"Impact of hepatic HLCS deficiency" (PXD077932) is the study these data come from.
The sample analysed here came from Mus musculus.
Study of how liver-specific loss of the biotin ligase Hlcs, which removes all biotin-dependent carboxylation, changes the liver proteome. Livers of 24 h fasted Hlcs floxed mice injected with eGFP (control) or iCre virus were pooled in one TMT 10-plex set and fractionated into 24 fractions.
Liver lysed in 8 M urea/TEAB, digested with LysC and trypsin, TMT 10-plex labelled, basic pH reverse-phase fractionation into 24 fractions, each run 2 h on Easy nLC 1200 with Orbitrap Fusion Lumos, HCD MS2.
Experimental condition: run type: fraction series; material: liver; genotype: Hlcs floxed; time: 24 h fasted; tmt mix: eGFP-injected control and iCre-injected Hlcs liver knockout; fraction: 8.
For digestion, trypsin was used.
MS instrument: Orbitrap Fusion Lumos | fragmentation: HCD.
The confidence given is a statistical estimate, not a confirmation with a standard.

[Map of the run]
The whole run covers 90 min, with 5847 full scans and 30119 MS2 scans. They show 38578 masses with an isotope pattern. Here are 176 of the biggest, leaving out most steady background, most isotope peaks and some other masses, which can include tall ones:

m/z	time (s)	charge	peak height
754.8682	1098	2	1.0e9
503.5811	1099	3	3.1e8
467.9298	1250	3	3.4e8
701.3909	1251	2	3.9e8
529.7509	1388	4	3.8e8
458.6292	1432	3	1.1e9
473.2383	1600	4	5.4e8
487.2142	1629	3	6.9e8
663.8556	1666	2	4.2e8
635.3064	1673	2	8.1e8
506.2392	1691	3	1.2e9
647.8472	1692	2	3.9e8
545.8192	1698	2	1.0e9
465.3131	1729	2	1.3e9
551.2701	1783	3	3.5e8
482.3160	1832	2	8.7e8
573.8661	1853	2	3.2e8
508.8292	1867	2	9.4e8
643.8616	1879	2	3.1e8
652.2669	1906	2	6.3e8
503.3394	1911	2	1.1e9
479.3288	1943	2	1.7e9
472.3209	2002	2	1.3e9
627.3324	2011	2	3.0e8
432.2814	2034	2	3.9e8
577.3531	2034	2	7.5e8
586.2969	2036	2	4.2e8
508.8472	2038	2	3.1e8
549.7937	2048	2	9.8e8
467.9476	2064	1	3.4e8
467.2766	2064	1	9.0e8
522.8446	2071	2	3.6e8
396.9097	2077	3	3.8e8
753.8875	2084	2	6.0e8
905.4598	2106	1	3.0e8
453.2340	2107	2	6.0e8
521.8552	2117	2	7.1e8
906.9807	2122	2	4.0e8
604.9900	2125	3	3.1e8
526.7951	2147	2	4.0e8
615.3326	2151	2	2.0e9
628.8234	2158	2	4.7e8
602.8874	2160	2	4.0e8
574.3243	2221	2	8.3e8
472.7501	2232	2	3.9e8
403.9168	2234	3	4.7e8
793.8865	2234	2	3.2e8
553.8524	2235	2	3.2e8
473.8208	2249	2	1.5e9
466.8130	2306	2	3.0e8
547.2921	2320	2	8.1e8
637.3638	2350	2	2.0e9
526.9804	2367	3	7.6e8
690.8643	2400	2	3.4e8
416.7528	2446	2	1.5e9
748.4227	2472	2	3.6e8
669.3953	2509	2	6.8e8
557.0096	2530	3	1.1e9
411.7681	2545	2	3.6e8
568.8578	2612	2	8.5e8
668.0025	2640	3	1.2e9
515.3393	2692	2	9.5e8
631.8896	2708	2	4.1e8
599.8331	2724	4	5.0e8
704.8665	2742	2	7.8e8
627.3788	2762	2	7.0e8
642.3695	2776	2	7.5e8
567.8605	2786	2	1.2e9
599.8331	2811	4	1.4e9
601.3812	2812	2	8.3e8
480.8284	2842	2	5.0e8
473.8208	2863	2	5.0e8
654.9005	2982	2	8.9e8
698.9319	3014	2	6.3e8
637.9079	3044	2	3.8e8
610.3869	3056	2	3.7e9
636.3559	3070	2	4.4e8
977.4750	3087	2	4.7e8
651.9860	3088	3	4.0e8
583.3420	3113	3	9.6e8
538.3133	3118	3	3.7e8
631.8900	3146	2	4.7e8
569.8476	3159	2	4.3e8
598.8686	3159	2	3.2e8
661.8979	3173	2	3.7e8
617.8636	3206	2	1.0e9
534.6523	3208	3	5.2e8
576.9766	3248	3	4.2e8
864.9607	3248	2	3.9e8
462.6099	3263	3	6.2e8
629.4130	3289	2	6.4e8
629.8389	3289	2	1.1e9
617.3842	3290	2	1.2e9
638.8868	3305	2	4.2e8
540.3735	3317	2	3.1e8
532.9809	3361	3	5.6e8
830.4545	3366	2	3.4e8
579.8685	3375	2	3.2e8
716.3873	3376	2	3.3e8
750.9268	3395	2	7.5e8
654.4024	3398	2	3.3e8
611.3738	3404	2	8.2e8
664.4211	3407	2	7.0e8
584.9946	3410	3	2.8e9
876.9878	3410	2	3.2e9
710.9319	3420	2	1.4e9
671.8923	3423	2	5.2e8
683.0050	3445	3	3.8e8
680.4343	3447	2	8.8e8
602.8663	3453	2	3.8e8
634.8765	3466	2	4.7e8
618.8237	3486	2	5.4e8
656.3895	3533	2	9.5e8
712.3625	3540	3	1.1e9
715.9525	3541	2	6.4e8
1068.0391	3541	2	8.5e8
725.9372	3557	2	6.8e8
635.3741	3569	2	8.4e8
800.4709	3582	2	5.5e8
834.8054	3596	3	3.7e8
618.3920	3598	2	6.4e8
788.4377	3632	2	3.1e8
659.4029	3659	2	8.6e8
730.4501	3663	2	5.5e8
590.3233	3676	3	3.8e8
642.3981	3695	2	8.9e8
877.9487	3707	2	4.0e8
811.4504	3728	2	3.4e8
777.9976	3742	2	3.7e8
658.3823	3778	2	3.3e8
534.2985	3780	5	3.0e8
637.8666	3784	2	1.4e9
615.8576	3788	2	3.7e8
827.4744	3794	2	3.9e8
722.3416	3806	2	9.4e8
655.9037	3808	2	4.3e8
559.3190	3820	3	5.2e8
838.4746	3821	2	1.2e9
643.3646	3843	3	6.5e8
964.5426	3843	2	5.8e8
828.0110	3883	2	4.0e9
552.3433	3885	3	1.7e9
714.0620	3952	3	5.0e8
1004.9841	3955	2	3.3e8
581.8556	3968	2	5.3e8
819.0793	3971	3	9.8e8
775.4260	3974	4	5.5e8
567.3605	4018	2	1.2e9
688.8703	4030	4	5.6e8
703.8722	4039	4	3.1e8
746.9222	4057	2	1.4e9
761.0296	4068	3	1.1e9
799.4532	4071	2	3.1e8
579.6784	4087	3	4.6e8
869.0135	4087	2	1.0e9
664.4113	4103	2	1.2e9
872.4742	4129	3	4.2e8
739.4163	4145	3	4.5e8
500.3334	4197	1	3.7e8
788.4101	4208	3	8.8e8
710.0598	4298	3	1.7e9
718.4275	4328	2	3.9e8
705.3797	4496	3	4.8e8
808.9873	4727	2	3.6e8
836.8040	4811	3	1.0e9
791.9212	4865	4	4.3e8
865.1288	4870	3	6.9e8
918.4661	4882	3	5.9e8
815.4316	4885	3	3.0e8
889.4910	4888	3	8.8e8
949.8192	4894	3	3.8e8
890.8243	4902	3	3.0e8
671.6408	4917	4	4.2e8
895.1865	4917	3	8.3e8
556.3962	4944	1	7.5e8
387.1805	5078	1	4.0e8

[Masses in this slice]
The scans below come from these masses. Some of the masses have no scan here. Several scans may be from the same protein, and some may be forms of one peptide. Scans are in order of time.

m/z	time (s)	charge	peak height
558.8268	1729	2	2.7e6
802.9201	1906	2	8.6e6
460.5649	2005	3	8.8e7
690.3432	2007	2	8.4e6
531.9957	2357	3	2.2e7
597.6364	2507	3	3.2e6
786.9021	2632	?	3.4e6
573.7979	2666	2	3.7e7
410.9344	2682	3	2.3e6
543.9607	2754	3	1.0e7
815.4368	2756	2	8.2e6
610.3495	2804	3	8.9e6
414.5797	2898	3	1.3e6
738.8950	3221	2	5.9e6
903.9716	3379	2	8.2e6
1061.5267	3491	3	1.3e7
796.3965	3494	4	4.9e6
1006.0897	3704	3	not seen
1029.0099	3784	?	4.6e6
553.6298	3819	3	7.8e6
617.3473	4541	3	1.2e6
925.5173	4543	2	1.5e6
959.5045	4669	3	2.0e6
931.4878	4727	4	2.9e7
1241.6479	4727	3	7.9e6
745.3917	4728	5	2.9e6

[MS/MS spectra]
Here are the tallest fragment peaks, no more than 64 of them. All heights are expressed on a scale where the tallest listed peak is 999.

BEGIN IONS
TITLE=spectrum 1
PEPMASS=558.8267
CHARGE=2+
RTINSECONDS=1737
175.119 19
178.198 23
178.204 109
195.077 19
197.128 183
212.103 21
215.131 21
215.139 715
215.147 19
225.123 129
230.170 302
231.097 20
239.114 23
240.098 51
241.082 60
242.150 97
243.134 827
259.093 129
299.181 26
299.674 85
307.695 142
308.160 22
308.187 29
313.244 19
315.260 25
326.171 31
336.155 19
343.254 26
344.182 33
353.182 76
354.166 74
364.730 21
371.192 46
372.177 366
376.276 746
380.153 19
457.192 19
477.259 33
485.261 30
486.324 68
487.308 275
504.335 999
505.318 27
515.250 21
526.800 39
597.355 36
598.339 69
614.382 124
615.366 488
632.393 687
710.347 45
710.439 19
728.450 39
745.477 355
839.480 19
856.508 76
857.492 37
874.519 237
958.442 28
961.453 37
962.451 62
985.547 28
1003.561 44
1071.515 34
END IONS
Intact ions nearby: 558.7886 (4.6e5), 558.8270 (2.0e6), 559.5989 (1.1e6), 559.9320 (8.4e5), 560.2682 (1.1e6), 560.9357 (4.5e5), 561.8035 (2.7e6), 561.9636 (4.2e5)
Call: LEELQQK(tmt)
Conf.: toss-up
Next best: LEEIQQK(tmt) - toss-up
Mass alone cannot separate the I and L versions.
Peaks accounted for (best match): [(215.14, "a2"), (225.12, "b2-H2O"), (230.17, "intact tag"), (231.10, "internal EE-CO"), (241.08, "internal EE-H2O"), (242.15, "internal LQ"), (243.13, "b2"), (259.09, "internal EE"), (344.18, "a3"), (353.18, "internal ELQ-H2O"), (354.17, "b3-H2O"), (364.73, "y4-NH3 2+"), (371.19, "internal ELQ"), (372.18, "b3"), (376.28, "y1"), (485.26, "b4"), (486.32, "y2-H2O"), (487.31, "y2-NH3"), (504.34, "y2"), (614.38, "y3-H2O"), (615.37, "y3-NH3"), (632.39, "y3"), (728.45, "y4-NH3"), (745.48, "y4"), (856.51, "y5-H2O"), (857.49, "y5-NH3"), (874.52, "y5"), (985.55, "y6-H2O"), (1003.56, "y6")]

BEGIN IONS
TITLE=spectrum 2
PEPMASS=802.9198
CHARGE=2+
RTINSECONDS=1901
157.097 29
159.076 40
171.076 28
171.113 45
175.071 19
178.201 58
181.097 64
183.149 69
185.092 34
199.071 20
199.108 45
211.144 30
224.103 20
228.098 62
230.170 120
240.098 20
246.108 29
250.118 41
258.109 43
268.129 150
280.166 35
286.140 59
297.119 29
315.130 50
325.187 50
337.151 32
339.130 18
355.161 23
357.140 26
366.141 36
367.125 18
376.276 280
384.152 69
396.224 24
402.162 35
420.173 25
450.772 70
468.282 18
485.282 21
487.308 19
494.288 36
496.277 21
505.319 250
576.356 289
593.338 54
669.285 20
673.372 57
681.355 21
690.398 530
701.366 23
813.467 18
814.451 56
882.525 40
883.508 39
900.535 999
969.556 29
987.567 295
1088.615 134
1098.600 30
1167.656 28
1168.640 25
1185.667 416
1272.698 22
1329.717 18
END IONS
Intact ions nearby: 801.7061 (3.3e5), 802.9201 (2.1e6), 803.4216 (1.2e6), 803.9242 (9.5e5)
Call: SSTGSPTSPINAEK(tmt)
Conf.: near certain
Peaks accounted for: [(157.10, "internal SP-CO"), (159.08, "internal TG"), (171.11, "internal PT-CO"), (175.07, "b2"), (181.10, "internal PT-H2O"), (183.15, "internal PI-CO"), (185.09, "internal SP"), (199.11, "internal PT"), (211.14, "internal PI"), (228.10, "internal STG-H2O"), (230.17, "intact tag"), (246.11, "internal STG"), (258.11, "b3-H2O"), (268.13, "internal SPT-H2O"), (286.14, "internal SPT"), (315.13, "b4-H2O"), (325.19, "internal PIN"), (376.28, "y1"), (396.22, "internal PINA"), (402.16, "b5-H2O"), (420.17, "b5"), (485.28, "y7-H2O 2+"), (487.31, "y2-H2O"), (494.29, "y7 2+"), (496.28, "internal PTSPI"), (505.32, "y2"), (576.36, "y3"), (593.34, "y9 2+"), (673.37, "y4-NH3"), (690.40, "y4"), (882.53, "y6-H2O"), (883.51, "y6-NH3"), (900.54, "y6"), (969.56, "y7-H2O"), (987.57, "y7"), (1088.62, "y8"), (1167.66, "y9-H2O"), (1168.64, "y9-NH3"), (1185.67, "y9"), (1272.70, "y10"), (1329.72, "y11")]

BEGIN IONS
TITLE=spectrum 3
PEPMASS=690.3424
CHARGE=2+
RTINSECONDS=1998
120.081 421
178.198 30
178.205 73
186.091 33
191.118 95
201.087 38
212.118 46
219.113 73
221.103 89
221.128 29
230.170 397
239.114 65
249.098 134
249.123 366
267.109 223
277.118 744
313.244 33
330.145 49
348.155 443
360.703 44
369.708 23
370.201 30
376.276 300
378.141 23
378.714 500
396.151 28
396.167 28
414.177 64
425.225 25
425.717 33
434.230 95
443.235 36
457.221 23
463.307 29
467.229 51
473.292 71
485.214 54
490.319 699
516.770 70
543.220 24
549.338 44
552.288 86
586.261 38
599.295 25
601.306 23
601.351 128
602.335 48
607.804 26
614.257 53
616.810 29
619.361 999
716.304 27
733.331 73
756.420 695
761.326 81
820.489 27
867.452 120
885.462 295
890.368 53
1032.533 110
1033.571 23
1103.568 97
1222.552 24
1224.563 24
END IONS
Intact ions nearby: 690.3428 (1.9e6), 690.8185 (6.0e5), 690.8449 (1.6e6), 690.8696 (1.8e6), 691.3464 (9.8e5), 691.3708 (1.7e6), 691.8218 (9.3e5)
Call: FEAFEHENK(tmt)
Conf.: near certain
Peaks accounted for: [(120.08, "Imm-F"), (191.12, "internal AF-CO"), (201.09, "internal EA"), (219.11, "internal AF"), (230.17, "intact tag"), (239.11, "internal EH-CO"), (249.10, "internal EH-H2O"), (249.12, "a2"), (267.11, "internal EH"), (277.12, "b2"), (330.15, "b3-H2O"), (348.16, "b3"), (369.71, "y4-H2O 2+"), (370.20, "y4-NH3 2+"), (376.28, "y1"), (378.14, "internal EHE-H2O"), (378.71, "y4 2+"), (396.15, "internal EHE"), (396.17, "internal FEH-H2O"), (414.18, "internal FEH"), (434.23, "y5-H2O 2+"), (443.24, "y5 2+"), (473.29, "y2-NH3"), (485.21, "internal AFEH"), (490.32, "y2"), (516.77, "y6 2+"), (543.22, "internal FEHE"), (552.29, "y7 2+"), (601.35, "y3-H2O"), (602.34, "y3-NH3"), (607.80, "y8-H2O 2+"), (616.81, "y8 2+"), (619.36, "y3"), (733.33, "a6"), (756.42, "y4"), (761.33, "b6"), (867.45, "y5-H2O"), (885.46, "y5"), (890.37, "b7"), (1032.53, "y6"), (1103.57, "y7")]

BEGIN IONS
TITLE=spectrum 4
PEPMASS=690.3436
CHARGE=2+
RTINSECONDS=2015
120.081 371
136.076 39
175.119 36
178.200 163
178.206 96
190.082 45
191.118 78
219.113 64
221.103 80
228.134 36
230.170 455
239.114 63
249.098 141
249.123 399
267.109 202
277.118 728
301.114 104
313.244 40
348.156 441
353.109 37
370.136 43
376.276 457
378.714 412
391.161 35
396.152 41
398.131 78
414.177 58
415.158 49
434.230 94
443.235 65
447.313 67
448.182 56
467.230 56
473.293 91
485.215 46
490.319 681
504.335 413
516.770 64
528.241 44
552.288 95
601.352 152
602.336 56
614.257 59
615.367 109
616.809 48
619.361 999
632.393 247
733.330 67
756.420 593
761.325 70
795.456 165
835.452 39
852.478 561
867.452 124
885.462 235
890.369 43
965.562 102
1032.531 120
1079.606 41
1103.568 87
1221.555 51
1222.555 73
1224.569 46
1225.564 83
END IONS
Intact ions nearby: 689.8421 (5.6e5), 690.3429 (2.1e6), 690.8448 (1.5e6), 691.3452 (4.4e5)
The same precursor as scan 3 and at about the same time. The peaks in common include that scan's y4 2+, y5, y5 2+, y6, y6 2+, y7, y7 2+ and y8 2+.
Call: FEAFEHENK(tmt)
Conf.: near certain
Peaks accounted for: [(120.08, "Imm-F"), (191.12, "internal AF-CO"), (219.11, "internal AF"), (230.17, "intact tag"), (239.11, "internal EH-CO"), (249.10, "internal EH-H2O"), (249.12, "a2"), (267.11, "internal EH"), (277.12, "b2"), (348.16, "b3"), (376.28, "y1"), (378.71, "y4 2+"), (396.15, "internal EHE"), (414.18, "internal FEH"), (434.23, "y5-H2O 2+"), (443.24, "y5 2+"), (473.29, "y2-NH3"), (485.22, "internal AFEH"), (490.32, "y2"), (516.77, "y6 2+"), (552.29, "y7 2+"), (601.35, "y3-H2O"), (602.34, "y3-NH3"), (616.81, "y8 2+"), (619.36, "y3"), (733.33, "a6"), (756.42, "y4"), (761.33, "b6"), (867.45, "y5-H2O"), (885.46, "y5"), (890.37, "b7"), (1032.53, "y6"), (1103.57, "y7")]

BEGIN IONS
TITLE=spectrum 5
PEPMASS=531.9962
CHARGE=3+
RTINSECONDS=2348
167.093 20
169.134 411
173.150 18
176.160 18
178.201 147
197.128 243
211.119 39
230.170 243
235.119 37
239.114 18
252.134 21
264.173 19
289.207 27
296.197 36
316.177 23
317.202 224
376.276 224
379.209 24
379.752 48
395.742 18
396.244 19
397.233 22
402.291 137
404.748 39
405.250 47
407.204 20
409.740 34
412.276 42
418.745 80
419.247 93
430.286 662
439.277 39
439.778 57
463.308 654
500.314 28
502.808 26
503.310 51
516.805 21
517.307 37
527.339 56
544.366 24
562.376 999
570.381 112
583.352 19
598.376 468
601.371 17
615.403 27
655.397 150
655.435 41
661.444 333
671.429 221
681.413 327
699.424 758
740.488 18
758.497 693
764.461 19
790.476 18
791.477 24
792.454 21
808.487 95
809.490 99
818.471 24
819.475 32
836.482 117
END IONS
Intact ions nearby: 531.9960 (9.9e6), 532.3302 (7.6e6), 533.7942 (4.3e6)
Call: (tmt)-SLPATHPVVSK(tmt)
Conf.: near certain
Peaks accounted for: [(169.13, "internal PV-CO"), (197.13, "internal PV"), (211.12, "internal TH-CO"), (230.17, "intact tag"), (235.12, "internal HP"), (239.11, "internal TH"), (289.21, "a1"), (296.20, "internal PVV"), (317.20, "b1"), (376.28, "y1"), (379.75, "y5 2+"), (402.29, "a2"), (407.20, "internal PATH"), (409.74, "b6-H2O 2+"), (412.28, "b2-H2O"), (418.75, "b6 2+"), (430.29, "b2"), (439.28, "y6-H2O 2+"), (463.31, "y2"), (516.81, "b8 2+"), (527.34, "b3"), (544.37, "y3-H2O"), (562.38, "y3"), (570.38, "a4"), (598.38, "b4"), (661.44, "y4"), (671.43, "a5"), (681.41, "b5-H2O"), (699.42, "b5"), (740.49, "y5-H2O"), (758.50, "y5"), (808.49, "a6"), (809.49, "a6 M+1"), (818.47, "b6-H2O"), (836.48, "b6")]

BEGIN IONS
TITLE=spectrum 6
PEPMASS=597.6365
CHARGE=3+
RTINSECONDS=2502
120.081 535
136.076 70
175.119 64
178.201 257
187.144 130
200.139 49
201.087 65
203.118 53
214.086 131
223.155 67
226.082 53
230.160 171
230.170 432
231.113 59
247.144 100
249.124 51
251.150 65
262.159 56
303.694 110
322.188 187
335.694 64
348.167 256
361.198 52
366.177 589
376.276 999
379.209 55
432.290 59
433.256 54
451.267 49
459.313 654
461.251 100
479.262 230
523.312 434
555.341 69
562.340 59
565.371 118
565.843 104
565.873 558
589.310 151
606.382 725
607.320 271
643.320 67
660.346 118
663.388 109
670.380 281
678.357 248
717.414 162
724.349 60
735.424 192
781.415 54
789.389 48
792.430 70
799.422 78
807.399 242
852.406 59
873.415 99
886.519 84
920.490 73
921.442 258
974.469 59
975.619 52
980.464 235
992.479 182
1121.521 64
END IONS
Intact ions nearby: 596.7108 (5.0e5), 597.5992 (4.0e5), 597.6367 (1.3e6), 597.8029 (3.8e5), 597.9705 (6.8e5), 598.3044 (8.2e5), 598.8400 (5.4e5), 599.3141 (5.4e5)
Call: EVHIQAENAEFM(ox)K(tmt)
Conf.: near certain
Peaks accounted for: [(120.08, "Imm-F"), (201.09, "internal AE"), (223.16, "internal HI-CO"), (230.16, "y2-CH4SO 2+"), (230.17, "intact tag"), (251.15, "internal HI"), (262.16, "y2 2+"), (303.69, "y3-CH4SO 2+"), (335.69, "y3 2+"), (348.17, "b3-H2O"), (366.18, "b3"), (376.28, "y1"), (379.21, "internal HIQ"), (451.27, "a4"), (459.31, "y2-CH4SO"), (461.25, "b4-H2O"), (479.26, "b4"), (523.31, "y2"), (589.31, "b5-H2O"), (606.38, "y3-CH4SO"), (607.32, "b5"), (660.35, "b6-H2O"), (670.38, "y3"), (678.36, "b6"), (735.42, "y4-CH4SO"), (781.42, "y4-H2O"), (789.39, "b7-H2O"), (799.42, "y4"), (807.40, "b7"), (921.44, "b8"), (974.47, "b9-H2O"), (992.48, "b9"), (1121.52, "b10")]

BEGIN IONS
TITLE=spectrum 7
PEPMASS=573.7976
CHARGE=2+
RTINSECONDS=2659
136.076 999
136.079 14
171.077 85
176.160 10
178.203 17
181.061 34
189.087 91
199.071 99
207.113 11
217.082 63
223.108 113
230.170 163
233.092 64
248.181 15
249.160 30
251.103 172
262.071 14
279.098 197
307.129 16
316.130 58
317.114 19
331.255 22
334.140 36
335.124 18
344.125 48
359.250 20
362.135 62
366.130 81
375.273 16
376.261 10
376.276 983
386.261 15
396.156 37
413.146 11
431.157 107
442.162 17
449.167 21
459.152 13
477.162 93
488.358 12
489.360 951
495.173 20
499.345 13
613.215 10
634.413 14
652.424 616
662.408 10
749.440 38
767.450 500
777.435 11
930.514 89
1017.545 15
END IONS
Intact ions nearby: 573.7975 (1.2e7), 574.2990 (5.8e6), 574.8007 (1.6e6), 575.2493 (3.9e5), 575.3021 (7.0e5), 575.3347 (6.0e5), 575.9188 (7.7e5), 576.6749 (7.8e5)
Call: ESYDYLK(tmt)
Conf.: near certain
Peaks accounted for: [(136.08, "Imm-Y"), (189.09, "a2"), (199.07, "b2-H2O"), (217.08, "b2"), (223.11, "internal SY-CO"), (230.17, "intact tag"), (233.09, "internal SY-H2O"), (251.10, "internal SY"), (279.10, "internal YD"), (359.25, "y1-NH3"), (362.14, "b3-H2O"), (366.13, "internal SYD"), (376.28, "y1"), (442.16, "internal YDY"), (477.16, "b4-H2O"), (489.36, "y2"), (495.17, "b4"), (634.41, "y3-H2O"), (652.42, "y3"), (749.44, "y4-H2O"), (767.45, "y4"), (930.51, "y5"), (1017.55, "y6")]

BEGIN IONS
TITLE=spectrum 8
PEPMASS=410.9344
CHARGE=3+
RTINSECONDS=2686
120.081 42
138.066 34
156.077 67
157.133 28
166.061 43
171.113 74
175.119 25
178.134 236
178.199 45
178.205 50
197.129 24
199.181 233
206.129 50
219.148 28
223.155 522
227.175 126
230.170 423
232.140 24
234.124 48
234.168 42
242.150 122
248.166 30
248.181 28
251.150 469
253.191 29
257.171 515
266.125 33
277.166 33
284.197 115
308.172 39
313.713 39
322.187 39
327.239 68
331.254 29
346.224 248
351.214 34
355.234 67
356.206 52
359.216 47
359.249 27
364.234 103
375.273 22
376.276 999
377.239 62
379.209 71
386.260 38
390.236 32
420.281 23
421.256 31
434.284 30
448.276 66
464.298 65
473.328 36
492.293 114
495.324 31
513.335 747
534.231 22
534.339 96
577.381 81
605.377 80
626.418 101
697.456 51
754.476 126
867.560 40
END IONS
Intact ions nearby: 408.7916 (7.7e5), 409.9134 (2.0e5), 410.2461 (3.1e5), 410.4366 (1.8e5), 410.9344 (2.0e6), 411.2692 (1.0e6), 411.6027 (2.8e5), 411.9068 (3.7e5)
Call: HLLLGAIHK(tmt)
Conf.: near certain
Peaks accounted for: [(171.11, "internal LG"), (199.18, "internal LL-CO"), (223.16, "a2"), (227.18, "internal LL"), (230.17, "intact tag"), (242.15, "internal LGA"), (251.15, "b2"), (257.17, "y2 2+"), (284.20, "internal LLG"), (313.71, "y3 2+"), (322.19, "internal AIH"), (346.22, "b3-H2O"), (355.23, "internal LLGA"), (359.25, "y1-NH3"), (364.23, "b3"), (376.28, "y1"), (379.21, "internal GAIH"), (434.28, "y6 2+"), (495.32, "y2-H2O"), (513.34, "y2"), (534.34, "b5"), (577.38, "a6"), (605.38, "b6"), (626.42, "y3"), (697.46, "y4"), (754.48, "y5"), (867.56, "y6")]

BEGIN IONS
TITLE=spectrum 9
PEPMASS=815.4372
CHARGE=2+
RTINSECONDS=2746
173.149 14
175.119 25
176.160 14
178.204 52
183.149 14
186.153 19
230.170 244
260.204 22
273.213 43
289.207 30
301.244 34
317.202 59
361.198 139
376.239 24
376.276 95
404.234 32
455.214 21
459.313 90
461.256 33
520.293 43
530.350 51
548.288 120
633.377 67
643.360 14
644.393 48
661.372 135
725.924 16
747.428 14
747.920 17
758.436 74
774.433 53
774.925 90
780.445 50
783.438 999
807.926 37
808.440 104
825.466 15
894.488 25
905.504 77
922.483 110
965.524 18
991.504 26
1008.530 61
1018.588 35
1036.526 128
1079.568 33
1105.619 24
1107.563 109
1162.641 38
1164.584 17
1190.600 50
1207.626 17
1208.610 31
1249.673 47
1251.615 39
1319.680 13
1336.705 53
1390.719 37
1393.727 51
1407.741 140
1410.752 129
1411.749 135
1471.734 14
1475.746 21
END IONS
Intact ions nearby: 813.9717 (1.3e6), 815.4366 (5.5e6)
Call: (tmt)-SSGSLFNNAM(ox)K(tmt)
Conf.: near certain
Peaks accounted for: [(230.17, "intact tag"), (289.21, "a1"), (317.20, "b1"), (376.24, "a2"), (376.28, "y1"), (404.23, "b2"), (459.31, "y2-CH4SO"), (461.26, "b3"), (520.29, "a4"), (530.35, "y3-CH4SO"), (548.29, "b4"), (633.38, "a5"), (643.36, "b5-H2O"), (644.39, "y4-CH4SO"), (661.37, "b5"), (758.44, "y5-CH4SO"), (780.45, "a6"), (783.44, "precursor-CH4SO 2+"), (808.44, "b6"), (894.49, "a7"), (905.50, "y6-CH4SO"), (922.48, "b7"), (1008.53, "a8"), (1018.59, "y7-CH4SO"), (1036.53, "b8"), (1079.57, "a9"), (1105.62, "y8-CH4SO"), (1107.56, "b9"), (1162.64, "y9-CH4SO"), (1190.60, "b10-CH4SO"), (1249.67, "y10-CH4SO")]

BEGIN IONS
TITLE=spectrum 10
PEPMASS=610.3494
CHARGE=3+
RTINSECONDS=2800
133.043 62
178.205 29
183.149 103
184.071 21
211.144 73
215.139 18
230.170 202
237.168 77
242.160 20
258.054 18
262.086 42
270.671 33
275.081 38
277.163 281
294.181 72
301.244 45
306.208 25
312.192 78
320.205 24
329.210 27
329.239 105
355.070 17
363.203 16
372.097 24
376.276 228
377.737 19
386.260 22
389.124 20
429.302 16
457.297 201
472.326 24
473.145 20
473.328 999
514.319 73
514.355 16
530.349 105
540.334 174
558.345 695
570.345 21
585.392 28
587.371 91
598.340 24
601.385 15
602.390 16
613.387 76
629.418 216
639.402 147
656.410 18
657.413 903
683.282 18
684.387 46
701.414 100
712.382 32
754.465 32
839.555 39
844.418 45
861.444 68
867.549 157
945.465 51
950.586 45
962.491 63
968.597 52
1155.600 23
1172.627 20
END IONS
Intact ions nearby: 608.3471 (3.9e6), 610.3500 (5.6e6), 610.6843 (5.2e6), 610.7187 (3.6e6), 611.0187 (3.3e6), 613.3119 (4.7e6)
Call: (tmt)-VQTVPLTC(cam)NNPK(tmt)
Conf.: near certain
Peaks accounted for: [(133.04, "Imm-C(cam)"), (183.15, "internal PL-CO"), (211.14, "internal PL"), (215.14, "internal LT"), (230.17, "intact tag"), (237.17, "y2 2+"), (262.09, "internal TC(cam)"), (275.08, "internal C(cam)N"), (294.18, "internal PLT-H2O"), (301.24, "a1"), (312.19, "internal PLT"), (329.24, "b1"), (376.28, "y1"), (389.12, "internal C(cam)NN"), (429.30, "a2"), (457.30, "b2"), (473.33, "y2"), (530.35, "a3"), (540.33, "b3-H2O"), (558.35, "b3"), (570.35, "y3-NH3"), (587.37, "y3"), (629.42, "a4"), (639.40, "b4-H2O"), (657.41, "b4"), (684.39, "y4-NH3"), (701.41, "y4"), (754.47, "b5"), (839.56, "a6"), (844.42, "y5-NH3"), (861.44, "y5"), (867.55, "b6"), (945.47, "y6-NH3"), (950.59, "b7-H2O"), (962.49, "y6"), (968.60, "b7"), (1155.60, "y8-NH3"), (1172.63, "y8")]

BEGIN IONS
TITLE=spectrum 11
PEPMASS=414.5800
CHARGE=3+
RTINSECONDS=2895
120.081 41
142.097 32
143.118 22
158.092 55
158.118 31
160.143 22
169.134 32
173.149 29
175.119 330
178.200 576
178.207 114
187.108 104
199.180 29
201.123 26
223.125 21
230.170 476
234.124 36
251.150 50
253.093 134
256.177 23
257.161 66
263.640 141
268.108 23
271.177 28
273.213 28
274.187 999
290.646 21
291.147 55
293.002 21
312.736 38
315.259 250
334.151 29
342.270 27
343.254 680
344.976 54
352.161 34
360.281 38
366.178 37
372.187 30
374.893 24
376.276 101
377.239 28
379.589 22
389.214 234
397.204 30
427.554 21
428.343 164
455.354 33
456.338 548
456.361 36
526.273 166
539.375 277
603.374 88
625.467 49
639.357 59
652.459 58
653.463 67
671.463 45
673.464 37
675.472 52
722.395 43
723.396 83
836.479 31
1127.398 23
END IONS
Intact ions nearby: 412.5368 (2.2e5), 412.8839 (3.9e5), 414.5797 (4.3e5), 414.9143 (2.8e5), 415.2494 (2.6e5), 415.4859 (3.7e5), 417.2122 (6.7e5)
Call: (tmt)-LIM(ox)LHDVR
Conf.: near certain
Peaks accounted for: [(158.09, "y1-NH3"), (175.12, "y1"), (230.17, "intact tag"), (251.15, "internal LH"), (253.09, "internal HD"), (256.18, "y2-H2O"), (257.16, "y2-NH3"), (263.64, "y4 2+"), (274.19, "y2"), (315.26, "a1"), (343.25, "b1"), (352.16, "internal HDV"), (366.18, "internal LHD"), (372.19, "y3-NH3"), (389.21, "y3"), (428.34, "a2"), (456.34, "b2"), (526.27, "y4"), (539.38, "b3-CH4SO"), (603.37, "b3"), (639.36, "y5"), (652.46, "b4-CH4SO"), (722.40, "y6-CH4SO")]

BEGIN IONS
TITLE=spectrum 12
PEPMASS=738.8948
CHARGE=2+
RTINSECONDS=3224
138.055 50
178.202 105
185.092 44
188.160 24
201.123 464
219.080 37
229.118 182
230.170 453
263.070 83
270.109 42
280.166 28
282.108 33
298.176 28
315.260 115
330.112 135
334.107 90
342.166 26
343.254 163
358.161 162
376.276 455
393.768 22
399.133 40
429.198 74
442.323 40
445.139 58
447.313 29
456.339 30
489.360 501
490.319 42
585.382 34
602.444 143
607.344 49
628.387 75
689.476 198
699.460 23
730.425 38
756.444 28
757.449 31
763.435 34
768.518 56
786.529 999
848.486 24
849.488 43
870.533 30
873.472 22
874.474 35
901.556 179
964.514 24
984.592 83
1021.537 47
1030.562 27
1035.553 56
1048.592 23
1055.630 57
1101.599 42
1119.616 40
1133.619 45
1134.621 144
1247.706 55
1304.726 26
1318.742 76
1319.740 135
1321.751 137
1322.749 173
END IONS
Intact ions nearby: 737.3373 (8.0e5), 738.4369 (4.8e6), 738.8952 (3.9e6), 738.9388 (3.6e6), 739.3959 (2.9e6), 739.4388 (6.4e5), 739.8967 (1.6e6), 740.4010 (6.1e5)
Call: DIEAM(ox)DPSILK(tmt)
Conf.: near certain
Peaks accounted for: [(185.09, "internal PS"), (201.12, "a2"), (219.08, "internal AM(ox)"), (229.12, "b2"), (230.17, "intact tag"), (263.07, "internal M(ox)D"), (280.17, "internal PSI-H2O"), (298.18, "internal PSI"), (334.11, "internal AM(ox)D"), (358.16, "b3"), (376.28, "y1"), (393.77, "y5 2+"), (429.20, "b4"), (489.36, "y2"), (602.44, "y3"), (689.48, "y4"), (768.52, "y5-H2O"), (786.53, "y5"), (901.56, "y6"), (984.59, "y7-CH4SO"), (1048.59, "y7"), (1055.63, "y8-CH4SO")]

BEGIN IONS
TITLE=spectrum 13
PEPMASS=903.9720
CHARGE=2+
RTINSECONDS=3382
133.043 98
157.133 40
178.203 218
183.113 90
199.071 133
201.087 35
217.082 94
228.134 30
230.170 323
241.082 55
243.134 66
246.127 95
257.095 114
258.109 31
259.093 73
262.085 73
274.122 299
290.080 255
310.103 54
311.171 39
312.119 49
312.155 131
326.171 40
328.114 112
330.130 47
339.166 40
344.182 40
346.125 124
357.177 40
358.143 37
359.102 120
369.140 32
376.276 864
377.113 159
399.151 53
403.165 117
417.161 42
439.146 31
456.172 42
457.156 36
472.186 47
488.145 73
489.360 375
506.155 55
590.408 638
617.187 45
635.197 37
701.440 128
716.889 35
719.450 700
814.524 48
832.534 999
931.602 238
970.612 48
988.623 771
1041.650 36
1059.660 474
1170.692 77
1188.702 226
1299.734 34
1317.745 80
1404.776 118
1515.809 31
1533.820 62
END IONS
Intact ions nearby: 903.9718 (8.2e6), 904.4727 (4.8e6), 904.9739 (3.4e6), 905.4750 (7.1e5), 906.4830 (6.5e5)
Call: LC(cam)ESEEAGVIETIK(tmt)
Conf.: near certain
Peaks accounted for: [(133.04, "Imm-C(cam)"), (199.07, "internal ES-H2O"), (201.09, "internal EA"), (217.08, "internal ES"), (228.13, "internal AGV"), (230.17, "intact tag"), (241.08, "internal EE-H2O"), (243.13, "internal IE"), (246.13, "a2"), (258.11, "internal EAG"), (259.09, "internal EE"), (262.09, "internal C(cam)E-CO"), (274.12, "b2"), (290.08, "internal C(cam)E"), (312.12, "internal EEA-H2O"), (326.17, "internal IET-H2O"), (328.11, "internal ESE-H2O"), (330.13, "internal EEA"), (344.18, "internal IET"), (346.13, "internal ESE"), (357.18, "internal EAGV"), (359.10, "internal C(cam)ES-H2O"), (376.28, "y1"), (377.11, "internal C(cam)ES"), (403.17, "b3"), (417.16, "internal SEEA"), (472.19, "b4-H2O"), (489.36, "y2"), (506.16, "internal C(cam)ESE"), (590.41, "y3"), (701.44, "y4-H2O"), (719.45, "y4"), (814.52, "y5-H2O"), (832.53, "y5"), (931.60, "y6"), (970.61, "y7-H2O"), (988.62, "y7"), (1041.65, "y8-H2O"), (1059.66, "y8"), (1170.69, "y9-H2O"), (1188.70, "y9"), (1299.73, "y10-H2O"), (1317.75, "y10"), (1404.78, "y11"), (1515.81, "y12-H2O"), (1533.82, "y12")]

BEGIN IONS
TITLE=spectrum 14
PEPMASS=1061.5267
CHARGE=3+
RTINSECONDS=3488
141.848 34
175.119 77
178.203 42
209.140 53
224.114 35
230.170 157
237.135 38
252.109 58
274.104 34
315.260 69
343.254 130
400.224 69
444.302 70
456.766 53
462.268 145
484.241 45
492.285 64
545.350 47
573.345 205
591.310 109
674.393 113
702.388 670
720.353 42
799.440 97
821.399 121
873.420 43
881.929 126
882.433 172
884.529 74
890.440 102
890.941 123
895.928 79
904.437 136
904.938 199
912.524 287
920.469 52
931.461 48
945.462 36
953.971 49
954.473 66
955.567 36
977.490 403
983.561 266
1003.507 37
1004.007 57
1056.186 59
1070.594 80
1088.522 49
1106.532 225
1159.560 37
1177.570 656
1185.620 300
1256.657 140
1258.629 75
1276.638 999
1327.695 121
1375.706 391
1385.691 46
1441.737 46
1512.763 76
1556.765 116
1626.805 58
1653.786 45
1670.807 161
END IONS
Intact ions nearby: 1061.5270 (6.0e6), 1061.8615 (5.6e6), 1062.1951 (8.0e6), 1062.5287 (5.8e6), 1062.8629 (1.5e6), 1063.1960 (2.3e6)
Call: (tmt)-LTEEPLASDAANDNHVVAEGVTEESLSR
Conf.: near certain
Peaks accounted for: [(175.12, "y1"), (209.14, "internal HV-CO"), (224.11, "internal NH-CO"), (230.17, "intact tag"), (237.14, "internal HV"), (252.11, "internal NH"), (274.10, "internal ASD"), (315.26, "a1"), (343.25, "b1"), (444.30, "b2"), (462.27, "y4"), (484.24, "internal PLASD"), (545.35, "a3"), (573.35, "b3"), (591.31, "y5"), (674.39, "a4"), (702.39, "b4"), (720.35, "y6"), (799.44, "b5"), (821.40, "y7"), (884.53, "a6"), (895.93, "b15-NH3 2+"), (904.44, "b15 2+"), (904.94, "b15 2+ M+1"), (912.52, "b6"), (920.47, "y8"), (945.46, "b16-NH3 2+"), (953.97, "b16 2+"), (954.47, "b16 2+ M+1"), (955.57, "a7"), (977.49, "y9"), (983.56, "b7"), (1003.51, "b17 2+"), (1004.01, "b17 2+ M+1"), (1070.59, "b8"), (1088.52, "y10-H2O"), (1106.53, "y10"), (1159.56, "y11-H2O"), (1177.57, "y11"), (1185.62, "b9"), (1256.66, "b10"), (1258.63, "y12-H2O"), (1276.64, "y12"), (1327.70, "b11"), (1375.71, "y13"), (1441.74, "b12"), (1512.76, "y14"), (1556.77, "b13"), (1626.81, "y15"), (1653.79, "b14-NH3"), (1670.81, "b14")]

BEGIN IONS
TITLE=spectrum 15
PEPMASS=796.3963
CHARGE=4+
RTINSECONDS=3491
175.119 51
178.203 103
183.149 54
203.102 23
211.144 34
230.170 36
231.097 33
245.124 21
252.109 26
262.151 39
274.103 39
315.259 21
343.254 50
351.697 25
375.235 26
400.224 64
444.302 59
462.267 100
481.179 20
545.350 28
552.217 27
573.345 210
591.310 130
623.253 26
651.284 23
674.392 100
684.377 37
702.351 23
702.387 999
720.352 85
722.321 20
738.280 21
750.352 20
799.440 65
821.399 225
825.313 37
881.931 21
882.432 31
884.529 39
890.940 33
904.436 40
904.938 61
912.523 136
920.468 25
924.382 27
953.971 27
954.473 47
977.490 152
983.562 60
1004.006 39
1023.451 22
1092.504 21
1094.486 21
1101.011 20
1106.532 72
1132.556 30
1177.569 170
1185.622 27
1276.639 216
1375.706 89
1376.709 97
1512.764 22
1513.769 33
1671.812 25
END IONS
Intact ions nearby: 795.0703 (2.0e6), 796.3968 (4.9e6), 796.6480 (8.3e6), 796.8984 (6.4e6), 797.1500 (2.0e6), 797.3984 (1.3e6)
The same neutral mass as scan 14, in a different charge state and at about the same time. Recurring here: that scan's y7, y8, y9, y10, y11, y12, y13 and y14.
Call: (tmt)-LTEEPLASDAANDNHVVAEGVTEESLSR
Conf.: near certain
Peaks accounted for: [(175.12, "y1"), (183.15, "internal PL-CO"), (203.10, "internal TE-CO"), (211.14, "internal PL"), (230.17, "intact tag"), (231.10, "internal TE"), (245.12, "y2-NH3"), (252.11, "internal NH"), (262.15, "y2"), (274.10, "internal ASD"), (315.26, "a1"), (343.25, "b1"), (375.24, "y3"), (444.30, "b2"), (462.27, "y4"), (481.18, "internal NDNH"), (545.35, "a3"), (573.35, "b3"), (591.31, "y5"), (674.39, "a4"), (684.38, "b4-H2O"), (702.39, "b4"), (720.35, "y6"), (799.44, "b5"), (821.40, "y7"), (884.53, "a6"), (904.44, "b15 2+"), (904.94, "b15 2+ M+1"), (912.52, "b6"), (920.47, "y8"), (953.97, "b16 2+"), (954.47, "b16 2+ M+1"), (977.49, "y9"), (983.56, "b7"), (1106.53, "y10"), (1177.57, "y11"), (1185.62, "b9"), (1276.64, "y12"), (1375.71, "y13"), (1376.71, "y13 M+1"), (1512.76, "y14"), (1513.77, "y14 M+1")]

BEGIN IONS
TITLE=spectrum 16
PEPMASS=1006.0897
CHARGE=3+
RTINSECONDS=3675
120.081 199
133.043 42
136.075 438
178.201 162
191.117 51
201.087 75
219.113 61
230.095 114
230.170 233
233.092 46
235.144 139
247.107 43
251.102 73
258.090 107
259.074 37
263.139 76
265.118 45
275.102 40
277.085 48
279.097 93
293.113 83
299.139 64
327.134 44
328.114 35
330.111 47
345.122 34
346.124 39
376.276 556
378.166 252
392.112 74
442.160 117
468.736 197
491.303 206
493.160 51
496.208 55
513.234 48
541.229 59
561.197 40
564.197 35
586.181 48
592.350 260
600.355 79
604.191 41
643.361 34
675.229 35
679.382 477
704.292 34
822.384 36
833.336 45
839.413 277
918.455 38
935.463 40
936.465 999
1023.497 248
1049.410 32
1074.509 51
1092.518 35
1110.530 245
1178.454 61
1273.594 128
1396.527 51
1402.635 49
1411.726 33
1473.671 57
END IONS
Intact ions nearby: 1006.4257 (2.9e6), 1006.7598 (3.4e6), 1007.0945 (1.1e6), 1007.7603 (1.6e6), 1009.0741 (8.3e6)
Call: VYDYYETDEM(ox)AFAEYSSPC(cam)STDK(tmt)
Conf.: near certain
Peaks accounted for: [(120.08, "Imm-F"), (133.04, "Imm-C(cam)"), (136.08, "Imm-Y"), (191.12, "internal AF-CO"), (201.09, "internal AE"), (219.11, "internal AF"), (230.10, "internal PC(cam)-CO"), (230.17, "intact tag"), (233.09, "internal YS-H2O"), (235.14, "a2"), (251.10, "internal YS"), (258.09, "internal PC(cam)"), (259.07, "internal EM(ox)-H2O"), (263.14, "b2"), (265.12, "internal YE-CO"), (275.10, "internal YE-H2O"), (277.09, "internal EM(ox)"), (279.10, "internal YD"), (293.11, "internal YE"), (299.14, "internal YY-CO"), (327.13, "internal YY"), (328.11, "internal ETD-H2O"), (345.12, "internal SPC(cam)"), (346.12, "internal ETD"), (376.28, "y1"), (378.17, "b3"), (392.11, "internal DEM(ox)"), (442.16, "internal YDY"), (468.74, "y6 2+"), (491.30, "y2"), (493.16, "internal TDEM(ox)"), (513.23, "a4"), (541.23, "b4"), (561.20, "internal PC(cam)STD"), (592.35, "y3"), (679.38, "y4"), (704.29, "b5"), (822.38, "y5-NH3"), (833.34, "b6"), (839.41, "y5"), (918.46, "y6-H2O"), (936.47, "y6"), (1023.50, "y7"), (1049.41, "b8"), (1092.52, "y8-H2O"), (1110.53, "y8"), (1178.45, "b9"), (1273.59, "y9"), (1396.53, "b11"), (1402.64, "y10"), (1473.67, "y11")]

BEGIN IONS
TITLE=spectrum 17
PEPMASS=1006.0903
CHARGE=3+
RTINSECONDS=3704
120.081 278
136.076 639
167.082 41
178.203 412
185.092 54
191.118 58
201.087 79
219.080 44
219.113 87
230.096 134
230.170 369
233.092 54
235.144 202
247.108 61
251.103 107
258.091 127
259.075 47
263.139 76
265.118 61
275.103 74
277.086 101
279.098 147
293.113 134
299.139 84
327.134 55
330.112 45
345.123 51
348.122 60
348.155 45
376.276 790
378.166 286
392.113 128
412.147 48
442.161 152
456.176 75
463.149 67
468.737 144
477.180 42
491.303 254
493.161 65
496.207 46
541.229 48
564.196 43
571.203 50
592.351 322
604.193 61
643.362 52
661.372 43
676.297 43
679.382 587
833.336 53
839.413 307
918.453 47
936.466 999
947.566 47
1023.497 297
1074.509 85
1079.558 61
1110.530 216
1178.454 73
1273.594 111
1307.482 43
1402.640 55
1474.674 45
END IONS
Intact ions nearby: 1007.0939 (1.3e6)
The same precursor as scan 16 and at about the same time. Shared peaks include scan 16's y4, y5, y6, y6 2+, y7, y8, y9 and y10.
Call: VYDYYETDEM(ox)AFAEYSSPC(cam)STDK(tmt)
Conf.: near certain
Peaks accounted for: [(120.08, "Imm-F"), (136.08, "Imm-Y"), (167.08, "internal SP-H2O"), (185.09, "internal SP"), (191.12, "internal AF-CO"), (201.09, "internal AE"), (219.08, "internal M(ox)A"), (219.11, "internal AF"), (230.10, "internal PC(cam)-CO"), (230.17, "intact tag"), (233.09, "internal YS-H2O"), (235.14, "a2"), (251.10, "internal YS"), (258.09, "internal PC(cam)"), (259.08, "internal EM(ox)-H2O"), (263.14, "b2"), (265.12, "internal YE-CO"), (275.10, "internal YE-H2O"), (277.09, "internal EM(ox)"), (279.10, "internal YD"), (293.11, "internal YE"), (299.14, "internal YY-CO"), (327.13, "internal YY"), (330.11, "internal EM(ox)A-H2O"), (345.12, "internal SPC(cam)"), (348.12, "internal EM(ox)A"), (348.16, "internal FAE"), (376.28, "y1"), (378.17, "b3"), (392.11, "internal DEM(ox)"), (442.16, "internal YDY"), (456.18, "internal YYE"), (463.15, "internal DEM(ox)A"), (468.74, "y6 2+"), (491.30, "y2"), (493.16, "internal TDEM(ox)"), (541.23, "b4"), (571.20, "internal DYYE"), (592.35, "y3"), (661.37, "y4-H2O"), (679.38, "y4"), (833.34, "b6"), (839.41, "y5"), (918.45, "y6-H2O"), (936.47, "y6"), (1023.50, "y7"), (1110.53, "y8"), (1178.45, "b9"), (1273.59, "y9"), (1307.48, "b10-H2O"), (1402.64, "y10")]

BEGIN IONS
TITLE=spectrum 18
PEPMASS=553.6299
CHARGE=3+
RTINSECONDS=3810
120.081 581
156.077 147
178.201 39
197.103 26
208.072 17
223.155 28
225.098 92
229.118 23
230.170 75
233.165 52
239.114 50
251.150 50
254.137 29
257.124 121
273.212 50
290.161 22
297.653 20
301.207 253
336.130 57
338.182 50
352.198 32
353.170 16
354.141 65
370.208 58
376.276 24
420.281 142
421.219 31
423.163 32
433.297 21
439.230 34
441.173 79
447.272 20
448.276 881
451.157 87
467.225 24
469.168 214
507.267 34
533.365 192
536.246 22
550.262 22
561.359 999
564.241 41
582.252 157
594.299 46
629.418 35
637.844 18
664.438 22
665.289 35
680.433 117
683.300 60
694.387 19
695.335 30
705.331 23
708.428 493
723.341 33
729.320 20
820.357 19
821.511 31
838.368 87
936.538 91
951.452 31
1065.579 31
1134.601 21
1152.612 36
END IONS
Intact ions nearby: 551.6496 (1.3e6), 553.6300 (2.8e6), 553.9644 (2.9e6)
Call: (tmt)-AFIFIDESHITH
Conf.: near certain
Peaks accounted for: [(120.08, "Imm-F"), (156.08, "y1"), (197.10, "internal SH-CO"), (223.16, "internal HI-CO"), (225.10, "internal SH"), (229.12, "internal ID"), (230.17, "intact tag"), (239.11, "y2-H2O"), (251.15, "internal HI"), (254.14, "y4 2+"), (257.12, "y2"), (273.21, "a1"), (297.65, "y5 2+"), (301.21, "b1"), (336.13, "internal ESH-H2O"), (338.18, "internal SHI"), (352.20, "y3-H2O"), (353.17, "y6-H2O 2+"), (354.14, "internal ESH"), (370.21, "y3"), (420.28, "a2"), (439.23, "internal SHIT"), (448.28, "b2"), (467.23, "y8-H2O 2+"), (469.17, "internal DESH"), (507.27, "y4"), (533.37, "a3"), (561.36, "b3"), (594.30, "y5"), (680.43, "a4"), (705.33, "y6-H2O"), (708.43, "b4"), (723.34, "y6"), (820.36, "y7-H2O"), (821.51, "b5"), (838.37, "y7"), (936.54, "b6"), (951.45, "y8"), (1065.58, "b7"), (1134.60, "b8-H2O"), (1152.61, "b8")]

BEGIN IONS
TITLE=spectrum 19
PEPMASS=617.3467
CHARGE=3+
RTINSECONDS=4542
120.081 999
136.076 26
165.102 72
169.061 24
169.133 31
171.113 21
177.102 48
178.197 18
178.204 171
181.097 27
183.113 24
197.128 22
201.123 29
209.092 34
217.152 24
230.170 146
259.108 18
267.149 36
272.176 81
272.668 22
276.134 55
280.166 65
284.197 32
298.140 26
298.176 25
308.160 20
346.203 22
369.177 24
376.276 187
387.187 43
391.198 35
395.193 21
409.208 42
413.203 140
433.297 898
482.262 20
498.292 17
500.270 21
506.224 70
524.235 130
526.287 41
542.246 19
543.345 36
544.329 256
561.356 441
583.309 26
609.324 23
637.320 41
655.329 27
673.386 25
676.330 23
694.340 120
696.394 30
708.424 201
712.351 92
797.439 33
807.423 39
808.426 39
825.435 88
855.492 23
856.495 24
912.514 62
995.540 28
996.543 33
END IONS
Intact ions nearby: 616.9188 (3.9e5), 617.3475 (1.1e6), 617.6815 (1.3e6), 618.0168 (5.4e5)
Call: EPVTDIGLLGFFQGK(tmt)
Conf.: near certain
Peaks accounted for: [(120.08, "Imm-F"), (169.13, "internal PV-CO"), (171.11, "internal IG"), (183.11, "internal VT-H2O"), (197.13, "internal PV"), (201.12, "internal VT"), (209.09, "b2-H2O"), (217.15, "y2 2+"), (230.17, "intact tag"), (272.67, "y3-NH3 2+"), (276.13, "internal FQ"), (284.20, "internal IGL"), (298.18, "a3"), (308.16, "b3-H2O"), (346.20, "y4-NH3 2+"), (376.28, "y1"), (387.19, "internal TDIG"), (409.21, "b4-H2O"), (413.20, "internal PVTD"), (433.30, "y2"), (524.24, "b5-H2O"), (526.29, "internal PVTDI"), (542.25, "b5"), (543.35, "y3-H2O"), (544.33, "y3-NH3"), (561.36, "y3"), (583.31, "internal PVTDIG"), (637.32, "b6-H2O"), (655.33, "b6"), (694.34, "b7-H2O"), (708.42, "y4"), (712.35, "b7"), (797.44, "a8"), (807.42, "b8-H2O"), (808.43, "b8-H2O M+1"), (825.44, "b8"), (855.49, "y5"), (856.50, "y5 M+1"), (912.51, "y6"), (995.54, "b10"), (996.54, "b10 M+1")]

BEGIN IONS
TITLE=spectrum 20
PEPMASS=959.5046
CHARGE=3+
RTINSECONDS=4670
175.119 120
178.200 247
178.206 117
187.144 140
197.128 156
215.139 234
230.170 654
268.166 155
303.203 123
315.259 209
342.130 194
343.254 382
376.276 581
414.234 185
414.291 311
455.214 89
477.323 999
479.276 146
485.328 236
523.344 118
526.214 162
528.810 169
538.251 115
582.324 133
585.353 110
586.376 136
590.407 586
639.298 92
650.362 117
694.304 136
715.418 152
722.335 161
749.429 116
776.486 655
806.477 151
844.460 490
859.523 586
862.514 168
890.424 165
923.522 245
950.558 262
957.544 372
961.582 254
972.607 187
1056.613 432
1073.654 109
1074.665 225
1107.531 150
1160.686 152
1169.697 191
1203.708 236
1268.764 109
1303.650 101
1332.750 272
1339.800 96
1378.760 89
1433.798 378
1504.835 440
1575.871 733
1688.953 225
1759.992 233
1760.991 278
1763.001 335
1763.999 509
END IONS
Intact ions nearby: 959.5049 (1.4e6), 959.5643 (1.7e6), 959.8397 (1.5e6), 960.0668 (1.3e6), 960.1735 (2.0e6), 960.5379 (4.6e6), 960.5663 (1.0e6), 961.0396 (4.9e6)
Call: LTAQPAPSPEDLTLSMSTIM(ox)WLTK(tmt)
Conf.: very likely
Peaks accounted for: [(187.14, "a2"), (197.13, "b2-H2O"), (215.14, "b2"), (230.17, "intact tag"), (268.17, "b3-H2O"), (342.13, "internal PED"), (376.28, "y1"), (414.23, "b4"), (455.21, "internal PEDL"), (477.32, "y2"), (526.21, "internal PSPED"), (582.32, "b6"), (590.41, "y3"), (639.30, "internal PSPEDL"), (776.49, "y4"), (859.52, "y5-CH4SO"), (923.52, "y5"), (972.61, "y6-CH4SO"), (1073.65, "y7-CH4SO"), (1107.53, "b11"), (1160.69, "y8-CH4SO"), (1303.65, "b13-H2O"), (1378.76, "y10-CH4SO")]

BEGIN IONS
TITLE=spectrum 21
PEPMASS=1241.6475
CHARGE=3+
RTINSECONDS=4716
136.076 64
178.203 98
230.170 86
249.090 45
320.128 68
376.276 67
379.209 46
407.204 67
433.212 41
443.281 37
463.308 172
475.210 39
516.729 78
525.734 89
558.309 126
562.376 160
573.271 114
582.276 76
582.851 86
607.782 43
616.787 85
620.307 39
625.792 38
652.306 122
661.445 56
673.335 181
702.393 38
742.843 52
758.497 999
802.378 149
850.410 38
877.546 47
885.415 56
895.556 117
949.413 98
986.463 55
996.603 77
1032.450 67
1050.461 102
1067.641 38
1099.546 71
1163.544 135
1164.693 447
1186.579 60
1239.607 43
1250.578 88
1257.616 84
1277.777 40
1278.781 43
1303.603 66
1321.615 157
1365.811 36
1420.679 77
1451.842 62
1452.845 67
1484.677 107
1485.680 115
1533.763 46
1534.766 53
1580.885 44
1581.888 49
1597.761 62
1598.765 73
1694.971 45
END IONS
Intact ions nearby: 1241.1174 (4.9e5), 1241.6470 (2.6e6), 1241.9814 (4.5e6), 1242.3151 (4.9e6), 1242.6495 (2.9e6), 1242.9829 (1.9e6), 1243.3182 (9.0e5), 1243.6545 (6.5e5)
Compared with scan 5, the neutral mass is about 2128.95 Da heavier. Shared peaks include that scan's y1, y2, y3, y4 and y5.
Call: (tmt)-GGVDDEM(ox)TLSAYITM(ox)ALLESSLPATHPVVSK(tmt)
Conf.: near certain
Peaks accounted for: [(136.08, "Imm-Y"), (230.17, "intact tag"), (249.09, "internal M(ox)T"), (320.13, "internal TM(ox)A"), (376.28, "y1"), (407.20, "internal PATH"), (433.21, "internal ITM(ox)A"), (443.28, "b3"), (463.31, "y2"), (558.31, "b4"), (562.38, "y3"), (582.85, "y9 2+"), (661.45, "y4"), (673.34, "b5"), (758.50, "y5"), (802.38, "b6"), (877.55, "y6-H2O"), (885.42, "b7-CH4SO"), (895.56, "y6"), (949.41, "b7"), (986.46, "b8-CH4SO"), (996.60, "y7"), (1032.45, "b8-H2O"), (1050.46, "b8"), (1067.64, "y8"), (1099.55, "b9-CH4SO"), (1163.54, "b9"), (1164.69, "y9"), (1186.58, "b10-CH4SO"), (1250.58, "b10"), (1257.62, "b11-CH4SO"), (1277.78, "y10"), (1278.78, "y10 M+1"), (1303.60, "b11-H2O"), (1321.62, "b11"), (1420.68, "b12-CH4SO"), (1451.84, "y12"), (1452.85, "y12 M+1"), (1484.68, "b12"), (1485.68, "b12 M+1"), (1533.76, "b13-CH4SO"), (1534.77, "b13-CH4SO M+1"), (1580.89, "y13"), (1581.89, "y13 M+1"), (1597.76, "b13"), (1598.77, "b13 M+1")]

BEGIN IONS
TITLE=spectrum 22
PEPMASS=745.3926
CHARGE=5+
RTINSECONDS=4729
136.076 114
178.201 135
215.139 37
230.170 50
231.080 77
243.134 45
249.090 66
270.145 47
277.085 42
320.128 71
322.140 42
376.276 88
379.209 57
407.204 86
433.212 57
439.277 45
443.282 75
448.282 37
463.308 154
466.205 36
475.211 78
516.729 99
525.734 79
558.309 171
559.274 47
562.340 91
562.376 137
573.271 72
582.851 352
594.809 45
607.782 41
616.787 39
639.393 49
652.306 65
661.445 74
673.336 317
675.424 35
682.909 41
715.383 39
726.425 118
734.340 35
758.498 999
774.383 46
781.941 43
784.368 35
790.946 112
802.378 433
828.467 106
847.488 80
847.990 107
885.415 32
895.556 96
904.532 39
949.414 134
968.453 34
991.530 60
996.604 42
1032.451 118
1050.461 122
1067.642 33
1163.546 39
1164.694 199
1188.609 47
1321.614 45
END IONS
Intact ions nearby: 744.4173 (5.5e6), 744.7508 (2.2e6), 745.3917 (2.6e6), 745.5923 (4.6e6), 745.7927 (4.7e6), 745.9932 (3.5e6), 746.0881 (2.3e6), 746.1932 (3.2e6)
Same neutral mass as scan 21, in a different charge state and at about the same time. Shared peaks include that scan's y3, y4, y5, y6, y7, y8, y9 and y9 2+.
Call: (tmt)-GGVDDEM(ox)TLSAYITM(ox)ALLESSLPATHPVVSK(tmt)
Conf.: near certain
Peaks accounted for: [(136.08, "Imm-Y"), (215.14, "internal TL"), (230.17, "intact tag"), (231.08, "internal M(ox)T-H2O"), (243.13, "internal LE"), (249.09, "internal M(ox)T"), (270.15, "internal PAT"), (277.09, "internal EM(ox)"), (320.13, "internal TM(ox)A"), (322.14, "internal SAY"), (376.28, "y1"), (407.20, "internal PATH"), (433.21, "internal ITM(ox)A"), (439.28, "y6-H2O 2+"), (443.28, "b3"), (448.28, "y6 2+"), (463.31, "y2"), (558.31, "b4"), (562.38, "y3"), (582.85, "y9 2+"), (639.39, "y10 2+"), (661.45, "y4"), (673.34, "b5"), (682.91, "y11 2+"), (726.43, "y12 2+"), (758.50, "y5"), (774.38, "a6"), (781.94, "y13-H2O 2+"), (784.37, "b6-H2O"), (790.95, "y13 2+"), (802.38, "b6"), (847.49, "y14 2+"), (847.99, "y14 2+ M+1"), (885.42, "b7-CH4SO"), (895.56, "y6"), (949.41, "b7"), (996.60, "y7"), (1032.45, "b8-H2O"), (1050.46, "b8"), (1067.64, "y8"), (1163.55, "b9"), (1164.69, "y9"), (1321.61, "b11")]

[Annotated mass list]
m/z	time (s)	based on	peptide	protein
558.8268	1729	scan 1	LEELQQK(tmt) (I or L uncertain)	Stat3 (or a close relative)
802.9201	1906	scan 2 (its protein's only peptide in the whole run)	SSTGSPTSPINAEK(tmt)	Mylk (rests on one peptide)
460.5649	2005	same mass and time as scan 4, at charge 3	FEAFEHENK(tmt)	Vps29
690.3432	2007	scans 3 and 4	FEAFEHENK(tmt)	Vps29
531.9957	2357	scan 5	(tmt)-SLPATHPVVSK(tmt)	Mug1
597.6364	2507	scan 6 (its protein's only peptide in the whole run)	EVHIQAENAEFM(ox)K(tmt)	Hmox1 (rests on one peptide)
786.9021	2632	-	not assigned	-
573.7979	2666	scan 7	ESYDYLK(tmt)	Vps29
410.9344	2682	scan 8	HLLLGAIHK(tmt)	Ttc39c
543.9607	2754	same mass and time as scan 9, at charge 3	(tmt)-SSGSLFNNAM(ox)K(tmt)	Mug1
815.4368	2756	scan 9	(tmt)-SSGSLFNNAM(ox)K(tmt)	Mug1
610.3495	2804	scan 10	(tmt)-VQTVPLTC(cam)NNPK(tmt)	Mug1 (or a close relative)
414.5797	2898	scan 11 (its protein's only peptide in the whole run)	(tmt)-LIM(ox)LHDVR	Trappc2b (rests on one peptide)
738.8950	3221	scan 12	DIEAM(ox)DPSILK(tmt)	Nsf
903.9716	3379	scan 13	LC(cam)ESEEAGVIETIK(tmt)	Ttc39c
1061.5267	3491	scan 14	(tmt)-LTEEPLASDAANDNHVVAEGVTEESLSR	Ttc39c
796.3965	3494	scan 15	(tmt)-LTEEPLASDAANDNHVVAEGVTEESLSR	Ttc39c
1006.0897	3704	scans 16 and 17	VYDYYETDEM(ox)AFAEYSSPC(cam)STDK(tmt)	Mug1
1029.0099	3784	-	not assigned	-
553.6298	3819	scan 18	(tmt)-AFIFIDESHITH	Mug1 (or a close relative)
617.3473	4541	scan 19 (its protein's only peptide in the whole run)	EPVTDIGLLGFFQGK(tmt)	Isoc2b (rests on one peptide)
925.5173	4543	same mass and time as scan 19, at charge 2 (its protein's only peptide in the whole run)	EPVTDIGLLGFFQGK(tmt)	Isoc2b (rests on one peptide)
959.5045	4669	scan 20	LTAQPAPSPEDLTLSMSTIM(ox)WLTK(tmt)	Mug1
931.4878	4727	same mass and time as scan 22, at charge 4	(tmt)-GGVDDEM(ox)TLSAYITM(ox)ALLESSLPATHPVVSK(tmt)	Mug1
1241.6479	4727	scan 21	(tmt)-GGVDDEM(ox)TLSAYITM(ox)ALLESSLPATHPVVSK(tmt)	Mug1
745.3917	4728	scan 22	(tmt)-GGVDDEM(ox)TLSAYITM(ox)ALLESSLPATHPVVSK(tmt)	Mug1

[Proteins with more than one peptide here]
- Scans 3, 4 and 7: 2 peptides of Vacuolar protein sorting-associated protein 29 (Vps29, Q9QZ88). These scans cover residues 44-50 and 119-127 of its 182 residues.
- Scans 5, 9, 10, 16, 17, 18, 20, 21 and 22: 7 peptides of Murinoglobulin-1 (Mug1, P28665). These scans cover residues 1056-1067, 1084-1125, 1219-1242, 1347-1358 and 1451-1473 of its 1476 residues. 2 of the peptides could also come from a close relative.
- Scans 8, 13, 14 and 15: 3 peptides of Tetratricopeptide repeat protein 39C (Ttc39c, Q8VE09). These scans cover residues 93-106, 184-211 and 485-493 of its 580 residues.